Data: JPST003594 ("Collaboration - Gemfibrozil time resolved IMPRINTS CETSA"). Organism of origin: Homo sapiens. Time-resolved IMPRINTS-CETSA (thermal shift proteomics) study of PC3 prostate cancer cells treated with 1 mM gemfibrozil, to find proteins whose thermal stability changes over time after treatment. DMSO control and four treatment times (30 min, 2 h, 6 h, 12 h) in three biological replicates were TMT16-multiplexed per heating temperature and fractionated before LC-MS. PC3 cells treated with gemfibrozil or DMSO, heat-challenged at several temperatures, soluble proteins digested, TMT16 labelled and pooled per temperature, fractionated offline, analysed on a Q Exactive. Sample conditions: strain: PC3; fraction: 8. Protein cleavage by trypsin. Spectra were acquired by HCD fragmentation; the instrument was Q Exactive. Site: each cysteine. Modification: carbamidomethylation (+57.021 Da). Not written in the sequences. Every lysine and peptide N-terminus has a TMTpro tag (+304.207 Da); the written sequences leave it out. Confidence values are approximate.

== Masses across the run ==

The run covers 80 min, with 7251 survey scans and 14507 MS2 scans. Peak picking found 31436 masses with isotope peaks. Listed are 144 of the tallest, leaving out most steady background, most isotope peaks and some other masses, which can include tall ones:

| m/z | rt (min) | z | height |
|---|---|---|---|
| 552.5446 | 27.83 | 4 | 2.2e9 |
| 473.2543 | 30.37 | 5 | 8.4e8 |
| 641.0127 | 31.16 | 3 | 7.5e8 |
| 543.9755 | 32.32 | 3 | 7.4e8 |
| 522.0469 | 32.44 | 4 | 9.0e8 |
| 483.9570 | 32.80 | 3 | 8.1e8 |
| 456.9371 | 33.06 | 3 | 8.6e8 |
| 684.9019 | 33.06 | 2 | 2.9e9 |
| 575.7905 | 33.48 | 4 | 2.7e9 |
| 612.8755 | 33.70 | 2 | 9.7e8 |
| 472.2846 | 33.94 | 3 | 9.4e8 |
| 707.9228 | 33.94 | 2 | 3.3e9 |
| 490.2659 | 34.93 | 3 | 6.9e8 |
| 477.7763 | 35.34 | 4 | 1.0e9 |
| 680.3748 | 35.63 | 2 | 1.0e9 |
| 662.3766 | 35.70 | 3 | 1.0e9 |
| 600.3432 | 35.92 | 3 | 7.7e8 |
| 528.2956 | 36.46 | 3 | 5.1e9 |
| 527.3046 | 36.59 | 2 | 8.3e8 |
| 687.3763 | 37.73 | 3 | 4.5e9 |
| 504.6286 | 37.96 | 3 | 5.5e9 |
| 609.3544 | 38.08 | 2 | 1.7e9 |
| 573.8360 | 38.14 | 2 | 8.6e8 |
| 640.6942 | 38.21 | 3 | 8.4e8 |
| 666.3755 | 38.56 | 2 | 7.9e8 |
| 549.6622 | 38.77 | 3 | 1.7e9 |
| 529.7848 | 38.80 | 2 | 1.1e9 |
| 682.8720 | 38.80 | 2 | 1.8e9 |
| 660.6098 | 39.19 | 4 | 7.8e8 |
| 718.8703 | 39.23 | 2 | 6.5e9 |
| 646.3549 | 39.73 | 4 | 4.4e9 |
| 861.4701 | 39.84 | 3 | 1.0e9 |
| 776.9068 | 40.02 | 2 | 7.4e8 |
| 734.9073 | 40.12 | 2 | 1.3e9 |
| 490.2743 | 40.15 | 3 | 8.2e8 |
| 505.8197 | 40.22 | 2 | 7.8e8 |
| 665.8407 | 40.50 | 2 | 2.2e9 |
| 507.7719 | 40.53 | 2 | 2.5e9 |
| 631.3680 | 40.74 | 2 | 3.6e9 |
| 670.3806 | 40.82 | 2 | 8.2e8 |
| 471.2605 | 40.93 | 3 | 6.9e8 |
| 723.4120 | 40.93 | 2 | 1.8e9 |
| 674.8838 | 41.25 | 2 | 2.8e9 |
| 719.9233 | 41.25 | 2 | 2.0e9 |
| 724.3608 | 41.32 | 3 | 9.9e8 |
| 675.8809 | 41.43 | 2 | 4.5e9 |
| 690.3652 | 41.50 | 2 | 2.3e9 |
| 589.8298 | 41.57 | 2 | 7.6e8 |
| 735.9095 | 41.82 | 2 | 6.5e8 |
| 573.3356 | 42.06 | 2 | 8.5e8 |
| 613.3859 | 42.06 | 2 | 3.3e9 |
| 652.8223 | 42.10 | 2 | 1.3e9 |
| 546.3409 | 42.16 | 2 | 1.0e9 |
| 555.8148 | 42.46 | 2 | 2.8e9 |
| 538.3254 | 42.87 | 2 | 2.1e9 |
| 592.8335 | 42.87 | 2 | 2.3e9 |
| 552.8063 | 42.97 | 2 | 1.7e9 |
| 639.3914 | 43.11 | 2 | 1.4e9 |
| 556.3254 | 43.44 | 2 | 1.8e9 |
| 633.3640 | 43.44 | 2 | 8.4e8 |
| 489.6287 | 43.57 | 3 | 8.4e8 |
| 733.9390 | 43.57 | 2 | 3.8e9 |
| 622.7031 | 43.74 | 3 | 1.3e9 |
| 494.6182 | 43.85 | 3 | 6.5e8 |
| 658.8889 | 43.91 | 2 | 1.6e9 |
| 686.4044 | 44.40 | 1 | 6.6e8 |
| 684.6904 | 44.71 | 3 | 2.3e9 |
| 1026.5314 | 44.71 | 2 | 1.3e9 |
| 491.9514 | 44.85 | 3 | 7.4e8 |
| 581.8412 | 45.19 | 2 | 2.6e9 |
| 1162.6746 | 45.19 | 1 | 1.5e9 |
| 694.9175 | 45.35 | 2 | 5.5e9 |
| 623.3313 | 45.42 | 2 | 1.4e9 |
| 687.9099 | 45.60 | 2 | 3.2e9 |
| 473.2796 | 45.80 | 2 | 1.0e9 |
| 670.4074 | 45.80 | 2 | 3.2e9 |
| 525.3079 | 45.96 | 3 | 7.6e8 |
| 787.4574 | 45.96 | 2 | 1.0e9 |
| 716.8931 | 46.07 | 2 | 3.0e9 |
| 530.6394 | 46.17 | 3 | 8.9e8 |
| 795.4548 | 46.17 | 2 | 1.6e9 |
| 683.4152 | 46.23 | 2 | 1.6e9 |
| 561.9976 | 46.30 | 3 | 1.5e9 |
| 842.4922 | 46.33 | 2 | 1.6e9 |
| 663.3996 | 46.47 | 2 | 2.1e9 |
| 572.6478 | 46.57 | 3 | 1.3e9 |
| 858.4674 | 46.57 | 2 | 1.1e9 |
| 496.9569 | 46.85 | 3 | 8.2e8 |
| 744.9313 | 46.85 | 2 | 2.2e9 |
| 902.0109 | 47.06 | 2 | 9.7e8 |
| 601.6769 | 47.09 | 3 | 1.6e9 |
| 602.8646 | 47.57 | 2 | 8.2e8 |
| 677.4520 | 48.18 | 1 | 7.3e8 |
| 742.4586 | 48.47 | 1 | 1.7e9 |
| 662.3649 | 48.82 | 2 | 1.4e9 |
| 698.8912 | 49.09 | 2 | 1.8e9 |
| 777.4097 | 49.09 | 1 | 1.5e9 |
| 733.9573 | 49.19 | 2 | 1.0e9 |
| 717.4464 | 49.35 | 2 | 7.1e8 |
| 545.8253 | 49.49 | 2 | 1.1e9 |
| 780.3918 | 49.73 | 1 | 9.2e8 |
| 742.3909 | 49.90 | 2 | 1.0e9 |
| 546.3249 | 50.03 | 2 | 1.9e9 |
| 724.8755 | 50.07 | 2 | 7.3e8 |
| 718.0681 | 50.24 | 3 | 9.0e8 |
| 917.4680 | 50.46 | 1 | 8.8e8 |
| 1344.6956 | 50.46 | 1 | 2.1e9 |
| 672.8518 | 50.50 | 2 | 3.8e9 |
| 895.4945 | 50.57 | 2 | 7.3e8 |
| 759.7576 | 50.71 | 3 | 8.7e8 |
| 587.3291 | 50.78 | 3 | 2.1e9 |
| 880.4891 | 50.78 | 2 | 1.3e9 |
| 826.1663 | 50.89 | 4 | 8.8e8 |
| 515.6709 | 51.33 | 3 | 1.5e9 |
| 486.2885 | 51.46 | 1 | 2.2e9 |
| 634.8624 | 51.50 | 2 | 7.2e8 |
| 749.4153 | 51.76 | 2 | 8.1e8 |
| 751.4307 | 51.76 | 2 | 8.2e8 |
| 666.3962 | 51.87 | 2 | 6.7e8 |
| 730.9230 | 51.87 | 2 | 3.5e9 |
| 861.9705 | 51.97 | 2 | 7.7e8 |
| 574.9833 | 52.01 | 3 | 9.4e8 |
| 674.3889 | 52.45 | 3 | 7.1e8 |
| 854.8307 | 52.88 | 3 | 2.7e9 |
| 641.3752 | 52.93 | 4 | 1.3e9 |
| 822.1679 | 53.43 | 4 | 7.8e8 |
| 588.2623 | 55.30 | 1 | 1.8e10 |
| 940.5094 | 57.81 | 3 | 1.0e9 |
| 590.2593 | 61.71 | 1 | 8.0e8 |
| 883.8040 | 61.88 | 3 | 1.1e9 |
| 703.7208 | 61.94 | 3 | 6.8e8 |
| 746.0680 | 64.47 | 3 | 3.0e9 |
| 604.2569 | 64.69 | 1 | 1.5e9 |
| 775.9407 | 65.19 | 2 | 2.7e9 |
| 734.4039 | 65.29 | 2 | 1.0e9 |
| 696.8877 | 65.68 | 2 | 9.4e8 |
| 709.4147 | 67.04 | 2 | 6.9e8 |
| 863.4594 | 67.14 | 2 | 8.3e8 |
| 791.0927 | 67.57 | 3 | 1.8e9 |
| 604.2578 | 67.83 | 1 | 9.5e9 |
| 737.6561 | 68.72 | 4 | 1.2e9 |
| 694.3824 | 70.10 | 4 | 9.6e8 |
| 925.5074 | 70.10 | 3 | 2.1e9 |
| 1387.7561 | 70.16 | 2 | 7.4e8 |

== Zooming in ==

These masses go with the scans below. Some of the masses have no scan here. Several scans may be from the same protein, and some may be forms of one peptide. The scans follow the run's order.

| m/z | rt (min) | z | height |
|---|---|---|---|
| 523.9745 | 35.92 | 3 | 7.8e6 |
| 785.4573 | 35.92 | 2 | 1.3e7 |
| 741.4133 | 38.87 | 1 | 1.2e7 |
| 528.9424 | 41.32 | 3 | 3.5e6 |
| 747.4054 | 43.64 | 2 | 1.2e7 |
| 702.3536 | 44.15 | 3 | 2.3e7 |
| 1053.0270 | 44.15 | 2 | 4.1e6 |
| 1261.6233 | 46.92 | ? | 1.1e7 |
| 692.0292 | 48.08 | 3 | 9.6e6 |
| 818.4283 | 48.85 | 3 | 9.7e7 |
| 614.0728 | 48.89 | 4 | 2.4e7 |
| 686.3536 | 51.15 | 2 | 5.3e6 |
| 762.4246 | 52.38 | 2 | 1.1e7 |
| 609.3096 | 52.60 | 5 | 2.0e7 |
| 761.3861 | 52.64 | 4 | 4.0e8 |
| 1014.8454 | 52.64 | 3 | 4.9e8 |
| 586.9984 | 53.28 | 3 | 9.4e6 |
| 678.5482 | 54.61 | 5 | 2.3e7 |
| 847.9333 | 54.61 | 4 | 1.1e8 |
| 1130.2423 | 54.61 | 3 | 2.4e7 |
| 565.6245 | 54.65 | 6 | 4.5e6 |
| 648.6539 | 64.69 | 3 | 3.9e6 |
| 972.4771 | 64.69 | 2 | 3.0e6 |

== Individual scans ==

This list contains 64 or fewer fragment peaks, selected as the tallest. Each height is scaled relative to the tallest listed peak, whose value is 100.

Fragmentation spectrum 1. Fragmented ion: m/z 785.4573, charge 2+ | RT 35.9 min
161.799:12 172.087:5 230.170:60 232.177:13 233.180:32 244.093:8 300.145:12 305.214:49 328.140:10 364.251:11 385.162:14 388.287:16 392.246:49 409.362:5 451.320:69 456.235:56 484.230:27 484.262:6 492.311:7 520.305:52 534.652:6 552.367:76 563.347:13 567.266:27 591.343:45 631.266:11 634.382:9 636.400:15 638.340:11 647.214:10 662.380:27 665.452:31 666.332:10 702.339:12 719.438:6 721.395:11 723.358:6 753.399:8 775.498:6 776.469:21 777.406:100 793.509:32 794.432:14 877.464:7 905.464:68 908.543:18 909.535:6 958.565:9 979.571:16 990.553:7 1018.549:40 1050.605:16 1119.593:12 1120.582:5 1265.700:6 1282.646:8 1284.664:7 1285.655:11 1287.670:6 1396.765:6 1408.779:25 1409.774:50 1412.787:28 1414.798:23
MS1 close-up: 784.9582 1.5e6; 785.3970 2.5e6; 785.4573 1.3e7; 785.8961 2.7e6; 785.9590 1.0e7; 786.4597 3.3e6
Annotation:
internal-DQ	244.093
whole tag	305.214
a1	364.251
b1	392.246
y1	451.320
a2	492.311
b2	520.305
y2	552.367
a3	563.347
b3	591.343
a4	634.382
b4	662.380
y3	665.452
y4-18	775.498
b5	777.406
y4	793.509
a6	877.464
b6	905.464
y5	908.543
y6	979.571
a7	990.553
b7	1018.549
y7	1050.605
b8	1119.593
Interpretation: SQAADQITK (0.99)

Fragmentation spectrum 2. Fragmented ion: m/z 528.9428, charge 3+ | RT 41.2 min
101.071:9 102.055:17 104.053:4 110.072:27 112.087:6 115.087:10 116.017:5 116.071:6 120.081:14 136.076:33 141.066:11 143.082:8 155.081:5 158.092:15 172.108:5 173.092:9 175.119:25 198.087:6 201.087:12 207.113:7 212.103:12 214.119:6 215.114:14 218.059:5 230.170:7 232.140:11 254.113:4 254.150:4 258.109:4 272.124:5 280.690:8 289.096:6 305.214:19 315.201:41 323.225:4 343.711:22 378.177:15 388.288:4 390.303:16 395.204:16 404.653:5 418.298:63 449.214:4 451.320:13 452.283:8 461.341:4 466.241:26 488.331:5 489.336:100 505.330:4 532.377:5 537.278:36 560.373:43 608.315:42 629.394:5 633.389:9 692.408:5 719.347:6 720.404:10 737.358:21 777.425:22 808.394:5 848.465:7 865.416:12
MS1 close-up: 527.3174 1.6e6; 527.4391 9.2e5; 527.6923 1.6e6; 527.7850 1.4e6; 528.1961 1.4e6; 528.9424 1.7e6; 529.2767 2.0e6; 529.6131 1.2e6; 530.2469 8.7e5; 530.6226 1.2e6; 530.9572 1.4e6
Annotation:
Imm-E	102.055
Imm-R-17	112.087
internal-AA-28	115.087
Imm-Y	136.076
internal-AA	143.082
y1-17	158.092
internal-AE-28	173.092
y1	175.119
internal-AE	201.087
internal-AAA	214.119
y2-17	215.114
internal-CG	218.059
y2	232.140
internal-AEA-18	254.113
internal-GAE	258.109
internal-AEA	272.124
internal-ACG	289.096
whole tag	305.214
y3-17	378.177
a1	390.303
y3	395.204
b1	418.298
y4-17	449.214
a2	461.341
y4	466.241
b2	489.336
a3	532.377
y5	537.278
b3	560.373
y6	608.315
a4	692.408
y7-18	719.347
b4	720.404
y7	737.358
b5	777.425
y8	808.394
b6	848.465
y9	865.416
Interpretation: LAACGAEAAAYGR (0.99)

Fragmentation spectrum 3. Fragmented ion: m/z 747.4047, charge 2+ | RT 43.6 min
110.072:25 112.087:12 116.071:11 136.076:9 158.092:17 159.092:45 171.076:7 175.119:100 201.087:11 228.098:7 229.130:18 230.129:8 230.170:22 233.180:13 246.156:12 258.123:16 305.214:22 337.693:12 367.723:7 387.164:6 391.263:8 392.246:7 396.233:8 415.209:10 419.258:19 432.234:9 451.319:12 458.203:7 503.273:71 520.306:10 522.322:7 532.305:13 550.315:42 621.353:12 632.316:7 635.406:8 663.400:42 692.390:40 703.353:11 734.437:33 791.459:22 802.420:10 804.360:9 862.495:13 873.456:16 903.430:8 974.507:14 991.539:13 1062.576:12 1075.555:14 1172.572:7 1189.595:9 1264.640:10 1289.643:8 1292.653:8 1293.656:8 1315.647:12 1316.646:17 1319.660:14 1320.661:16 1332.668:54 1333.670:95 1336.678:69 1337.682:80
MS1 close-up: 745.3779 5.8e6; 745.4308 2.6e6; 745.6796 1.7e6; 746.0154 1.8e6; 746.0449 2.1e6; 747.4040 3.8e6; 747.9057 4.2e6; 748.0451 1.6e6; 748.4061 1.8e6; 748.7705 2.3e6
Annotation:
Imm-R-17	112.087
y1-17	158.092
Imm-W	159.092
y1	175.119
y2-17	229.130
y2	246.156
whole tag	305.214
internal-EAW	387.164
a1	391.263
y3-17	415.209
b1	419.258
y3	432.234
internal-AEAW	458.203
y4	503.273
b2	520.306
b3	621.353
y5	632.316
b4	692.390
y6	703.353
b5	791.459
y7	802.420
b6	862.495
y8	873.456
y9	974.507
b7	991.539
b8	1062.576
y10	1075.555
Interpretation: NTTAVAEAWAR (0.99)

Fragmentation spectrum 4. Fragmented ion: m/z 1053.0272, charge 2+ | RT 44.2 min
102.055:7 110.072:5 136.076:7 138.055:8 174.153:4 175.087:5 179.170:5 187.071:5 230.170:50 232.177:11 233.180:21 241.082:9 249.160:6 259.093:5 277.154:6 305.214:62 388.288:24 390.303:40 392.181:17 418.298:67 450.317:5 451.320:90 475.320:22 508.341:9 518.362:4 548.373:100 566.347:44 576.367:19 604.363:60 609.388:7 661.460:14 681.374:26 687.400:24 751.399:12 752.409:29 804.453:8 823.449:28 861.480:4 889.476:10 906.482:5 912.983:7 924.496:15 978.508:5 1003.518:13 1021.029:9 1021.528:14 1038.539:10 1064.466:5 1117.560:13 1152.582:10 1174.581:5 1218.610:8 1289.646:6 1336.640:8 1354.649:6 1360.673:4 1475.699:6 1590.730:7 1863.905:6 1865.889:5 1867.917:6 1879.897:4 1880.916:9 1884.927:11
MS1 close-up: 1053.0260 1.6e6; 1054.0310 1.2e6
Annotation:
Imm-E	102.055
internal-GE	187.071
whole tag	305.214
a1	390.303
b1	418.298
y1	451.320
b2	475.320
y2	566.347
a3	576.367
b3	604.363
y3	681.374
b4-64	687.400
b4	751.399
y4	752.409
y5	823.449
b5-64	889.476
y6-18	906.482
y6	924.496
b6-64	1003.518
parent-64^2+	1021.029
parent-64^2+ isotope	1021.528
y7	1038.539
b7-64	1117.560
y8	1152.582
b8-64	1218.610
b9-64	1289.646
y9	1354.649
b10-64	1360.673
b11-64	1475.699
b12-64	1590.730
Interpretation: LGEM[Oxidation]W[Oxidation]NNTAADDK (0.90)

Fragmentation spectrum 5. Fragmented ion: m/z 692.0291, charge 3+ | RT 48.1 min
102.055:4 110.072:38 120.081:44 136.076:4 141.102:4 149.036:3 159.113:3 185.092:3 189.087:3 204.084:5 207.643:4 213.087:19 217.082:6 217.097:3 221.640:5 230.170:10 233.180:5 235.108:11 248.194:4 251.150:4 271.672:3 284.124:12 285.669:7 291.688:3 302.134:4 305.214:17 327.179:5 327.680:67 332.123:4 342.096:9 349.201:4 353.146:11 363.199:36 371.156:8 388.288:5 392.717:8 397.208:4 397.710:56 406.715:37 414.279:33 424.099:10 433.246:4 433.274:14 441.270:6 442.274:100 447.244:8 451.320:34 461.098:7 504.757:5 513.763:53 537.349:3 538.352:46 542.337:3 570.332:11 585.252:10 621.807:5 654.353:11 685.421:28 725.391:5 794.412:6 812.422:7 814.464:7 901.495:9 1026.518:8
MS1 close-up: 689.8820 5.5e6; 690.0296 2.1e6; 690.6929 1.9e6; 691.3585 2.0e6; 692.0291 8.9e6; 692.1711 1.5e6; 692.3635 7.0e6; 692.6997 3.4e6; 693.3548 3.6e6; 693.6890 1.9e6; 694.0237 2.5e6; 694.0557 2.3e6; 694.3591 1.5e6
Annotation:
Imm-E	102.055
Imm-H	110.072
Imm-F	120.081
internal-PD-28	185.092
internal-SE-28	189.087
internal-PD	213.087
internal-SE	217.082
internal-FS-18	217.097
b1^2+	221.640
internal-FS	235.108
internal-PDA	284.124
internal-SVN[Deamidated]	302.134
whole tag	305.214
b3^2+	327.680
b4^2+	363.199
internal-PDAS	371.156
b5-18^2+	397.710
b5^2+	406.715
a1	414.279
b1	442.274
b6-18^2+	447.244
y1	451.320
b7-18^2+	504.757
b7^2+	513.763
y2	538.352
internal-PDASVN[Deamidated]	585.252
b9-18^2+	621.807
b3	654.353
y3	685.421
b4	725.391
b5-18	794.412
b5	812.422
y4	814.464
y5	901.495
b7	1026.518
Interpretation: HPDASVN[Deamidated]FSEFSK (0.98)

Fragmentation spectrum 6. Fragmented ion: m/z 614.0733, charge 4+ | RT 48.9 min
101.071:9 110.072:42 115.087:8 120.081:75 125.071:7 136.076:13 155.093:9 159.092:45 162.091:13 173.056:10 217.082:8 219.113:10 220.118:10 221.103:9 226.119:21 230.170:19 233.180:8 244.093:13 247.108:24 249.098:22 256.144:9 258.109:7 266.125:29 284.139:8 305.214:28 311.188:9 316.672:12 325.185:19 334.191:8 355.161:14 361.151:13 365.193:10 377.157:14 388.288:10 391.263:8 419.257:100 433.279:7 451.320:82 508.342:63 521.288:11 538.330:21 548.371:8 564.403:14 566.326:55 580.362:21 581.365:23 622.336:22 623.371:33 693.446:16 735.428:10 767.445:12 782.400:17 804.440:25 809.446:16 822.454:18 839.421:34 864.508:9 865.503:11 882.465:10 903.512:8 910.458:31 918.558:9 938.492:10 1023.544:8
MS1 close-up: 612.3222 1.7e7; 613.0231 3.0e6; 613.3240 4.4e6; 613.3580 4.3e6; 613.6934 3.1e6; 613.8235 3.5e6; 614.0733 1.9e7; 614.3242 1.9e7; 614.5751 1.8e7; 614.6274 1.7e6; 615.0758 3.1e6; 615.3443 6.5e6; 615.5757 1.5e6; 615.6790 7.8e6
Annotation:
Imm-Q	101.071
Imm-H	110.072
Imm-F	120.081
Imm-W	159.092
internal-DG	173.056
internal-TD	217.082
internal-DGA	244.093
internal-QE	258.109
internal-QH	266.125
whole tag	305.214
internal-VQH	365.193
a1	391.263
b1	419.257
y1	451.320
y2	508.342
a2	538.330
b2	566.326
y3	623.371
b4	782.400
y4	809.446
b5	839.421
a6	882.465
b6	910.458
y5	938.492
b7	1023.544
Interpretation: NFTDGALVQHQEWDGK (0.99)

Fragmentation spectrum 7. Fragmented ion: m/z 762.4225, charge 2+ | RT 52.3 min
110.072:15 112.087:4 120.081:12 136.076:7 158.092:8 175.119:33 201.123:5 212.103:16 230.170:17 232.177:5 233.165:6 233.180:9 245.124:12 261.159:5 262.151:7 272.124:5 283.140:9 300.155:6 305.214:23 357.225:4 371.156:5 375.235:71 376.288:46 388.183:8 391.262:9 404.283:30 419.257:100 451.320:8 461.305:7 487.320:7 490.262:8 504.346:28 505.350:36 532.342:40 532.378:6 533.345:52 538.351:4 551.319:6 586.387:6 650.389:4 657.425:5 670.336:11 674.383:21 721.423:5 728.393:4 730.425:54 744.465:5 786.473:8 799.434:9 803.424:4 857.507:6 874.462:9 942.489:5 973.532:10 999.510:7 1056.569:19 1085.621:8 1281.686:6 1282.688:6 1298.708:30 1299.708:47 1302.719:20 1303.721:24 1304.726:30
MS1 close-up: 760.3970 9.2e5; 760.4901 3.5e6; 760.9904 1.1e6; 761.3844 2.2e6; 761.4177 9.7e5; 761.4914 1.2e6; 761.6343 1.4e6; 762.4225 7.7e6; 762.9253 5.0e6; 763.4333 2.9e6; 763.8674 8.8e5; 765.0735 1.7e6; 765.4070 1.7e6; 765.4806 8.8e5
Annotation:
Imm-R-17	112.087
y1-17	158.092
y1	175.119
y2-17	245.124
y2	262.151
internal-AEA	272.124
internal-VAE	300.155
whole tag	305.214
y3-18	357.225
y3	375.235
a1	376.288
b1	404.283
b2-64	487.320
y4	490.262
b2	551.319
b3-64	586.387
b3	650.389
b4-64	657.425
y6	674.383
b4	721.423
parent-64^2+	730.425
b5-64	786.473
y7	803.424
b6-64	857.507
y8	874.462
y9	973.532
y10-64	1056.569
b8-64	1085.621
Interpretation: VM[Oxidation]VAEALDISR (0.99)

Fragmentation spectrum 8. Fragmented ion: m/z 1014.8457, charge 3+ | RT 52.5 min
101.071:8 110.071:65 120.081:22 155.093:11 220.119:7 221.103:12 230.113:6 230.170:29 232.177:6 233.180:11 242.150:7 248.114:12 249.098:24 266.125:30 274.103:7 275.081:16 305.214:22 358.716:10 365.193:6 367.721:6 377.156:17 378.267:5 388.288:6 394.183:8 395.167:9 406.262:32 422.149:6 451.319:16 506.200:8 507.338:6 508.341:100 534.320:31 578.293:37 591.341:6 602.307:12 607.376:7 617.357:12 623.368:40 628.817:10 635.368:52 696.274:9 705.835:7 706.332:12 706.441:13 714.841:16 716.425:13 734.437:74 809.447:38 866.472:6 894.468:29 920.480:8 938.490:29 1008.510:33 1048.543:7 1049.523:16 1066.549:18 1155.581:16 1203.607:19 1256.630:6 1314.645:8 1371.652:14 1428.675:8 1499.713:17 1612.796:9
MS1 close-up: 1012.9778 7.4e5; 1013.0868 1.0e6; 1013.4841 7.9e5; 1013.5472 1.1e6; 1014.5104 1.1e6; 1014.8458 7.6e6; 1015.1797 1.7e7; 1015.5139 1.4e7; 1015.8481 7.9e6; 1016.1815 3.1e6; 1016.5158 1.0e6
Against scan 6, this peptide measures about 589.25 Da heavier. Recurring here: scan 6's y1, y2, y3, y4 and y5. Moved by the same mass: scan 6's b1 to 1008.510 (b6 here), b2 to 1155.581 (b7 here), b4 to 1371.652 (b9 here), b5 to 1428.675 (b10 here), b6 to 1499.713 (b11 here).
Annotation:
Imm-Q	101.071
Imm-H	110.071
Imm-F	120.081
internal-QT	230.113
internal-GAL	242.150
internal-QH	266.125
internal-TDG	274.103
internal-CN	275.081
whole tag	305.214
internal-VQH	365.193
internal-HQE-18	377.156
a1	378.267
internal-QHQ	394.183
internal-HQE	395.167
b1	406.262
internal-CNF	422.149
y1	451.319
y2	508.341
b2	534.320
y7^2+	602.307
a3	607.376
b3-18	617.357
y3	623.368
b3	635.368
a4	706.441
b4-18	716.425
b4	734.437
y4	809.447
a5	866.472
b5	894.468
y5-18	920.480
y5	938.490
b6	1008.510
y6-18	1048.543
y6-17	1049.523
y6	1066.549
b7	1155.581
y7	1203.607
b8	1256.630
y8-17	1314.645
b9	1371.652
b10	1428.675
b11	1499.713
b12	1612.796
Interpretation: TQTVCNFTDGALVQHQEWDGK (0.99)

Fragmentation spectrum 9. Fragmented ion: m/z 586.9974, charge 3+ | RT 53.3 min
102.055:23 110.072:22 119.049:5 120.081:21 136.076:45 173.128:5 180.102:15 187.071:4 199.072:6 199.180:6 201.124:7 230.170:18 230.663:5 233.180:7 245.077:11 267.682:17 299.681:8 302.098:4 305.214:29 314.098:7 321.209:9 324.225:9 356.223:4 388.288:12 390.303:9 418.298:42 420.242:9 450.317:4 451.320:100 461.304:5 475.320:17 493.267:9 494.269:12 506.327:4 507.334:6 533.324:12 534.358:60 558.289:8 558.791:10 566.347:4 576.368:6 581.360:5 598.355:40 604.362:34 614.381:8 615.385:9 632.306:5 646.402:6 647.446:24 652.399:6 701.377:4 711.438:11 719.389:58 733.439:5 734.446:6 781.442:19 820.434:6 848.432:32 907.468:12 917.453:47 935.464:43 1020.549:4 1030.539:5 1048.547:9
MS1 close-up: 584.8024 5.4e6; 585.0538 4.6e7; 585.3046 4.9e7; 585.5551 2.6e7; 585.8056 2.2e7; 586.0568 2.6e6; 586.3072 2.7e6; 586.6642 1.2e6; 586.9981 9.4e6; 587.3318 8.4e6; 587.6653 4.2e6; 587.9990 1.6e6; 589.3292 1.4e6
Annotation:
Imm-E	102.055
internal-SL-28	173.128
internal-GE	187.071
internal-SL	201.124
internal-ED	245.077
y2-64^2+	267.682
y2^2+	299.681
internal-GED	302.098
whole tag	305.214
y3-64^2+	324.225
y3^2+	356.223
a1	390.303
b1	418.298
y1	451.320
b2	475.320
y2-64	534.358
a3	576.368
y2	598.355
b3	604.362
b4-18	701.377
y3	711.438
b4	719.389
a5	820.434
b5	848.432
a6	907.468
b6-18	917.453
b6	935.464
a7	1020.549
b7-18	1030.539
b7	1048.547
Interpretation: LGEDESLLM[Oxidation]K (0.99)

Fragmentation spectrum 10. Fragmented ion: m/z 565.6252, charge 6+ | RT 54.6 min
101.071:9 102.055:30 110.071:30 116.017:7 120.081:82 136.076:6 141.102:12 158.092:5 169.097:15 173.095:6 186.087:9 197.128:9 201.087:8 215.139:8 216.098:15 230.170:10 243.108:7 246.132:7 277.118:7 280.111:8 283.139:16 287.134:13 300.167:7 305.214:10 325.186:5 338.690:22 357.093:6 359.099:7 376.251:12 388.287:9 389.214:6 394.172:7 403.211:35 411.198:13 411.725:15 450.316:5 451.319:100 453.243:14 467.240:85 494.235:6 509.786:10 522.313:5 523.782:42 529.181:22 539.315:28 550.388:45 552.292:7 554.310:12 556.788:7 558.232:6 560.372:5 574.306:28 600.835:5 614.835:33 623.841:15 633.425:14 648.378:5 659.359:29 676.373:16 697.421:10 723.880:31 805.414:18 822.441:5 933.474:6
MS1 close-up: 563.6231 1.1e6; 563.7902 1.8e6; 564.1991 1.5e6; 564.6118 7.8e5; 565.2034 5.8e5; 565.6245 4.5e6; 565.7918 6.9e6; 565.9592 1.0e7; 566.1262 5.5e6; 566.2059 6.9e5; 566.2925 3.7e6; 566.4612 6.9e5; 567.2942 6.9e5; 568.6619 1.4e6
Annotation:
Imm-Q	101.071
Imm-E	102.055
Imm-H	110.071
Imm-F	120.081
Imm-Y	136.076
internal-PA-28	141.102
internal-NA-28	158.092
internal-PA	169.097
internal-NA	186.087
internal-LT-18	197.128
internal-AE	201.087
internal-LT	215.139
internal-TN	216.098
internal-NQ	243.108
internal-FE	277.118
internal-PAN	283.139
internal-TNA	287.134
whole tag	305.214
b3^2+	338.690
b1	376.251
b4^2+	403.211
internal-PANQ	411.198
y1	451.319
b5^2+	467.240
y7-64^2+	522.313
b6^2+	523.782
b2	539.315
y2	550.388
y7^2+	554.310
internal-YHEQ	558.232
b7^2+	574.306
b8-18^2+	614.835
b8^2+	623.841
y3-64	633.425
a3	648.378
b9^2+	659.359
b3	676.373
y3	697.421
b10^2+	723.880
b4	805.414
b12-17^2+	822.441
b5	933.474
Interpretation: AYHEQLTVAEITNACFEPANQM[Oxidation]VK (0.99)

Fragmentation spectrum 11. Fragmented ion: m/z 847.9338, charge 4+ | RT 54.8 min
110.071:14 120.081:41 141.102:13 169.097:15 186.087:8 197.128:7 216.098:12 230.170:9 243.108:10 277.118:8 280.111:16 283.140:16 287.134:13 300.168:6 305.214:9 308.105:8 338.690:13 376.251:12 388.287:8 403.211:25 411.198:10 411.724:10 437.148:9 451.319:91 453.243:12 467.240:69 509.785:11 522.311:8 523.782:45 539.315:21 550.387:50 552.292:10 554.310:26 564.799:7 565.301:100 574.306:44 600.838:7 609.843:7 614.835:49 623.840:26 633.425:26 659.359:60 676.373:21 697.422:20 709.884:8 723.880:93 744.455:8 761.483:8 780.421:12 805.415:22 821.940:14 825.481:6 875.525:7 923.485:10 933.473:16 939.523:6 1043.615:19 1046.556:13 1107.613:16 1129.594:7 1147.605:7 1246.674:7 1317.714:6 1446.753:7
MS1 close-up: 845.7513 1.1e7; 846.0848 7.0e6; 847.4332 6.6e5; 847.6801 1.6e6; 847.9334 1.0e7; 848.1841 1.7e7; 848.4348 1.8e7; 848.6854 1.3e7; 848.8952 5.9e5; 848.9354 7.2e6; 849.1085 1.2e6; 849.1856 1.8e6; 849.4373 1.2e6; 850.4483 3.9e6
Same neutral mass as scan 10, at another charge and at about the same time. The peaks in common include scan 10's b7^2+, b8^2+, b9^2+, b10^2+, y1, y2, y3 and y7^2+.
Annotation:
Imm-H	110.071
Imm-F	120.081
internal-PA-28	141.102
internal-PA	169.097
internal-NA	186.087
internal-TN	216.098
internal-NQ	243.108
internal-FE	277.118
internal-CF-28	280.111
internal-PAN	283.140
internal-TNA	287.134
whole tag	305.214
internal-CF	308.105
b3^2+	338.690
b1	376.251
b4^2+	403.211
internal-PANQ	411.198
internal-CFE	437.148
y1	451.319
b5^2+	467.240
y7-64^2+	522.311
b6^2+	523.782
b2	539.315
y2	550.387
y7^2+	554.310
b7-18^2+	565.301
b7^2+	574.306
b8-18^2+	614.835
b8^2+	623.840
y3-64	633.425
b9^2+	659.359
b3	676.373
y3	697.422
b10^2+	723.880
y4-64	761.483
b11^2+	780.421
b4	805.415
b12-18^2+	821.940
y4	825.481
y5-64	875.525
b14^2+	923.485
b5	933.473
y5	939.523
y7-64	1043.615
b6	1046.556
y7	1107.613
b7-18	1129.594
b7	1147.605
b8	1246.674
b9	1317.714
b10	1446.753
Interpretation: AYHEQLTVAEITNACFEPANQM[Oxidation]VK (0.99)

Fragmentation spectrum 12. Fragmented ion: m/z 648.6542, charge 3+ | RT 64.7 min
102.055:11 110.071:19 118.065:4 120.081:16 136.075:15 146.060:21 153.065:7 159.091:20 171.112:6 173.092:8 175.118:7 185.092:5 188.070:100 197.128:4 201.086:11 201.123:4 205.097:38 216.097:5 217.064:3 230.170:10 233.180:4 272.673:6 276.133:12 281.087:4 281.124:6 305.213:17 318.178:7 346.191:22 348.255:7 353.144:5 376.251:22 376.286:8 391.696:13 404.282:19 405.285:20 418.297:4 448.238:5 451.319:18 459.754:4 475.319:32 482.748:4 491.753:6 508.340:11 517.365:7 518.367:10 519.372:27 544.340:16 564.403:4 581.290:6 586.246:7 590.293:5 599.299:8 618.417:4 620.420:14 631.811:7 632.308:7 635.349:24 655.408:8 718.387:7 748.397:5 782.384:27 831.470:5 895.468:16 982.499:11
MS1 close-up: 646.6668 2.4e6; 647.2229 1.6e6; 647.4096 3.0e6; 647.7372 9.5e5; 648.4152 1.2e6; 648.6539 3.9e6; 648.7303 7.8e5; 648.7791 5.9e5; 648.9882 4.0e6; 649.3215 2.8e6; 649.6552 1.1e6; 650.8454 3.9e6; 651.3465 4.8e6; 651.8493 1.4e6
Annotation:
Imm-E	102.055
Imm-W	159.091
y1	205.097
y2	276.133
whole tag	305.213
a1	348.255
b1	376.251
b2	475.319
b3	635.349
b4-64	718.387
b4	782.384
b5-64	831.470
b5	895.468
b6	982.499
Interpretation: AVCM[Oxidation]LSNTTAVAEAW (0.99)

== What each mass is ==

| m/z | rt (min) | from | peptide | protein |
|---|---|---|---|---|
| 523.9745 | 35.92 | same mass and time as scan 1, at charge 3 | SQAADQITK | SUCLG2 |
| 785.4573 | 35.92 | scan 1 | SQAADQITK | SUCLG2 |
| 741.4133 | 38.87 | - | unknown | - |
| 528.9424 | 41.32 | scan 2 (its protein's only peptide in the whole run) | LAACGAEAAAYGR | NDUFAF8 (rests on one peptide) |
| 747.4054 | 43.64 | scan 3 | NTTAVAEAWAR | TUBA1C |
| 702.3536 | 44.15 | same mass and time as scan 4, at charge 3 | LGEM[Oxidation]W[Oxidation]NNTAADDK | HMGB1 (or a close relative) |
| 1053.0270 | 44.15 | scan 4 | LGEM[Oxidation]W[Oxidation]NNTAADDK | HMGB1 (or a close relative) |
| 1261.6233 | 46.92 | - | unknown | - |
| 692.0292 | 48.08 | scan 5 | HPDASVN[Deamidated]FSEFSK | HMGB1 |
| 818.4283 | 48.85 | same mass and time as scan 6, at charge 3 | NFTDGALVQHQEWDGK | FABP5 (or a close relative) |
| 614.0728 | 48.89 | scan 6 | NFTDGALVQHQEWDGK | FABP5 (or a close relative) |
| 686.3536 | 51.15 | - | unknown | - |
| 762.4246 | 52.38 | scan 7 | VM[Oxidation]VAEALDISR | SUCLG2 |
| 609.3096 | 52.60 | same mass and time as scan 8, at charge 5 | TQTVCNFTDGALVQHQEWDGK | FABP5 (or a close relative) |
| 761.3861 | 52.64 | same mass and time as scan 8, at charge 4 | TQTVCNFTDGALVQHQEWDGK | FABP5 (or a close relative) |
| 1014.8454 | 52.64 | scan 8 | TQTVCNFTDGALVQHQEWDGK | FABP5 (or a close relative) |
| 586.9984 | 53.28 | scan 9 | LGEDESLLM[Oxidation]K | PPP6R3 |
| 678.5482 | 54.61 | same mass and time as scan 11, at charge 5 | AYHEQLTVAEITNACFEPANQM[Oxidation]VK | TUBA1C |
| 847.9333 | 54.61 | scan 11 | AYHEQLTVAEITNACFEPANQM[Oxidation]VK | TUBA1C |
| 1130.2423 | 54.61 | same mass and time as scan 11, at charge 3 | AYHEQLTVAEITNACFEPANQM[Oxidation]VK | TUBA1C |
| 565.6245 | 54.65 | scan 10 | AYHEQLTVAEITNACFEPANQM[Oxidation]VK | TUBA1C |
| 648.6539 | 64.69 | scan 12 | AVCM[Oxidation]LSNTTAVAEAW | TUBA1C |
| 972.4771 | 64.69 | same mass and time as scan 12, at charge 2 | AVCM[Oxidation]LSNTTAVAEAW | TUBA1C |

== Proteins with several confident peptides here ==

- Scans 1 and 7: 2 peptides of Succinate--CoA ligase [GDP-forming] subunit beta, mitochondrial (SUCLG2, Q96I99). These scans cover residues 140-150 and 219-227 of its 432 residues.
- Scans 3, 10, 11 and 12: 3 peptides of Tubulin alpha-1C chain (TUBA1C, Q9BQE3). These scans cover residues 281-304 and 374-390 of its 449 residues.
- Scans 4 and 5: 2 peptides of High mobility group protein B1 (HMGB1, P09429). These scans cover residues 31-43 and 129-141 of its 215 residues. 1 of the peptides could also come from a close relative.
- Scans 6 and 8: 2 peptides of Fatty acid-binding protein 5 (FABP5, Q01469). These scans cover residues 83-103 of its 135 residues. Each could also come from a close relative.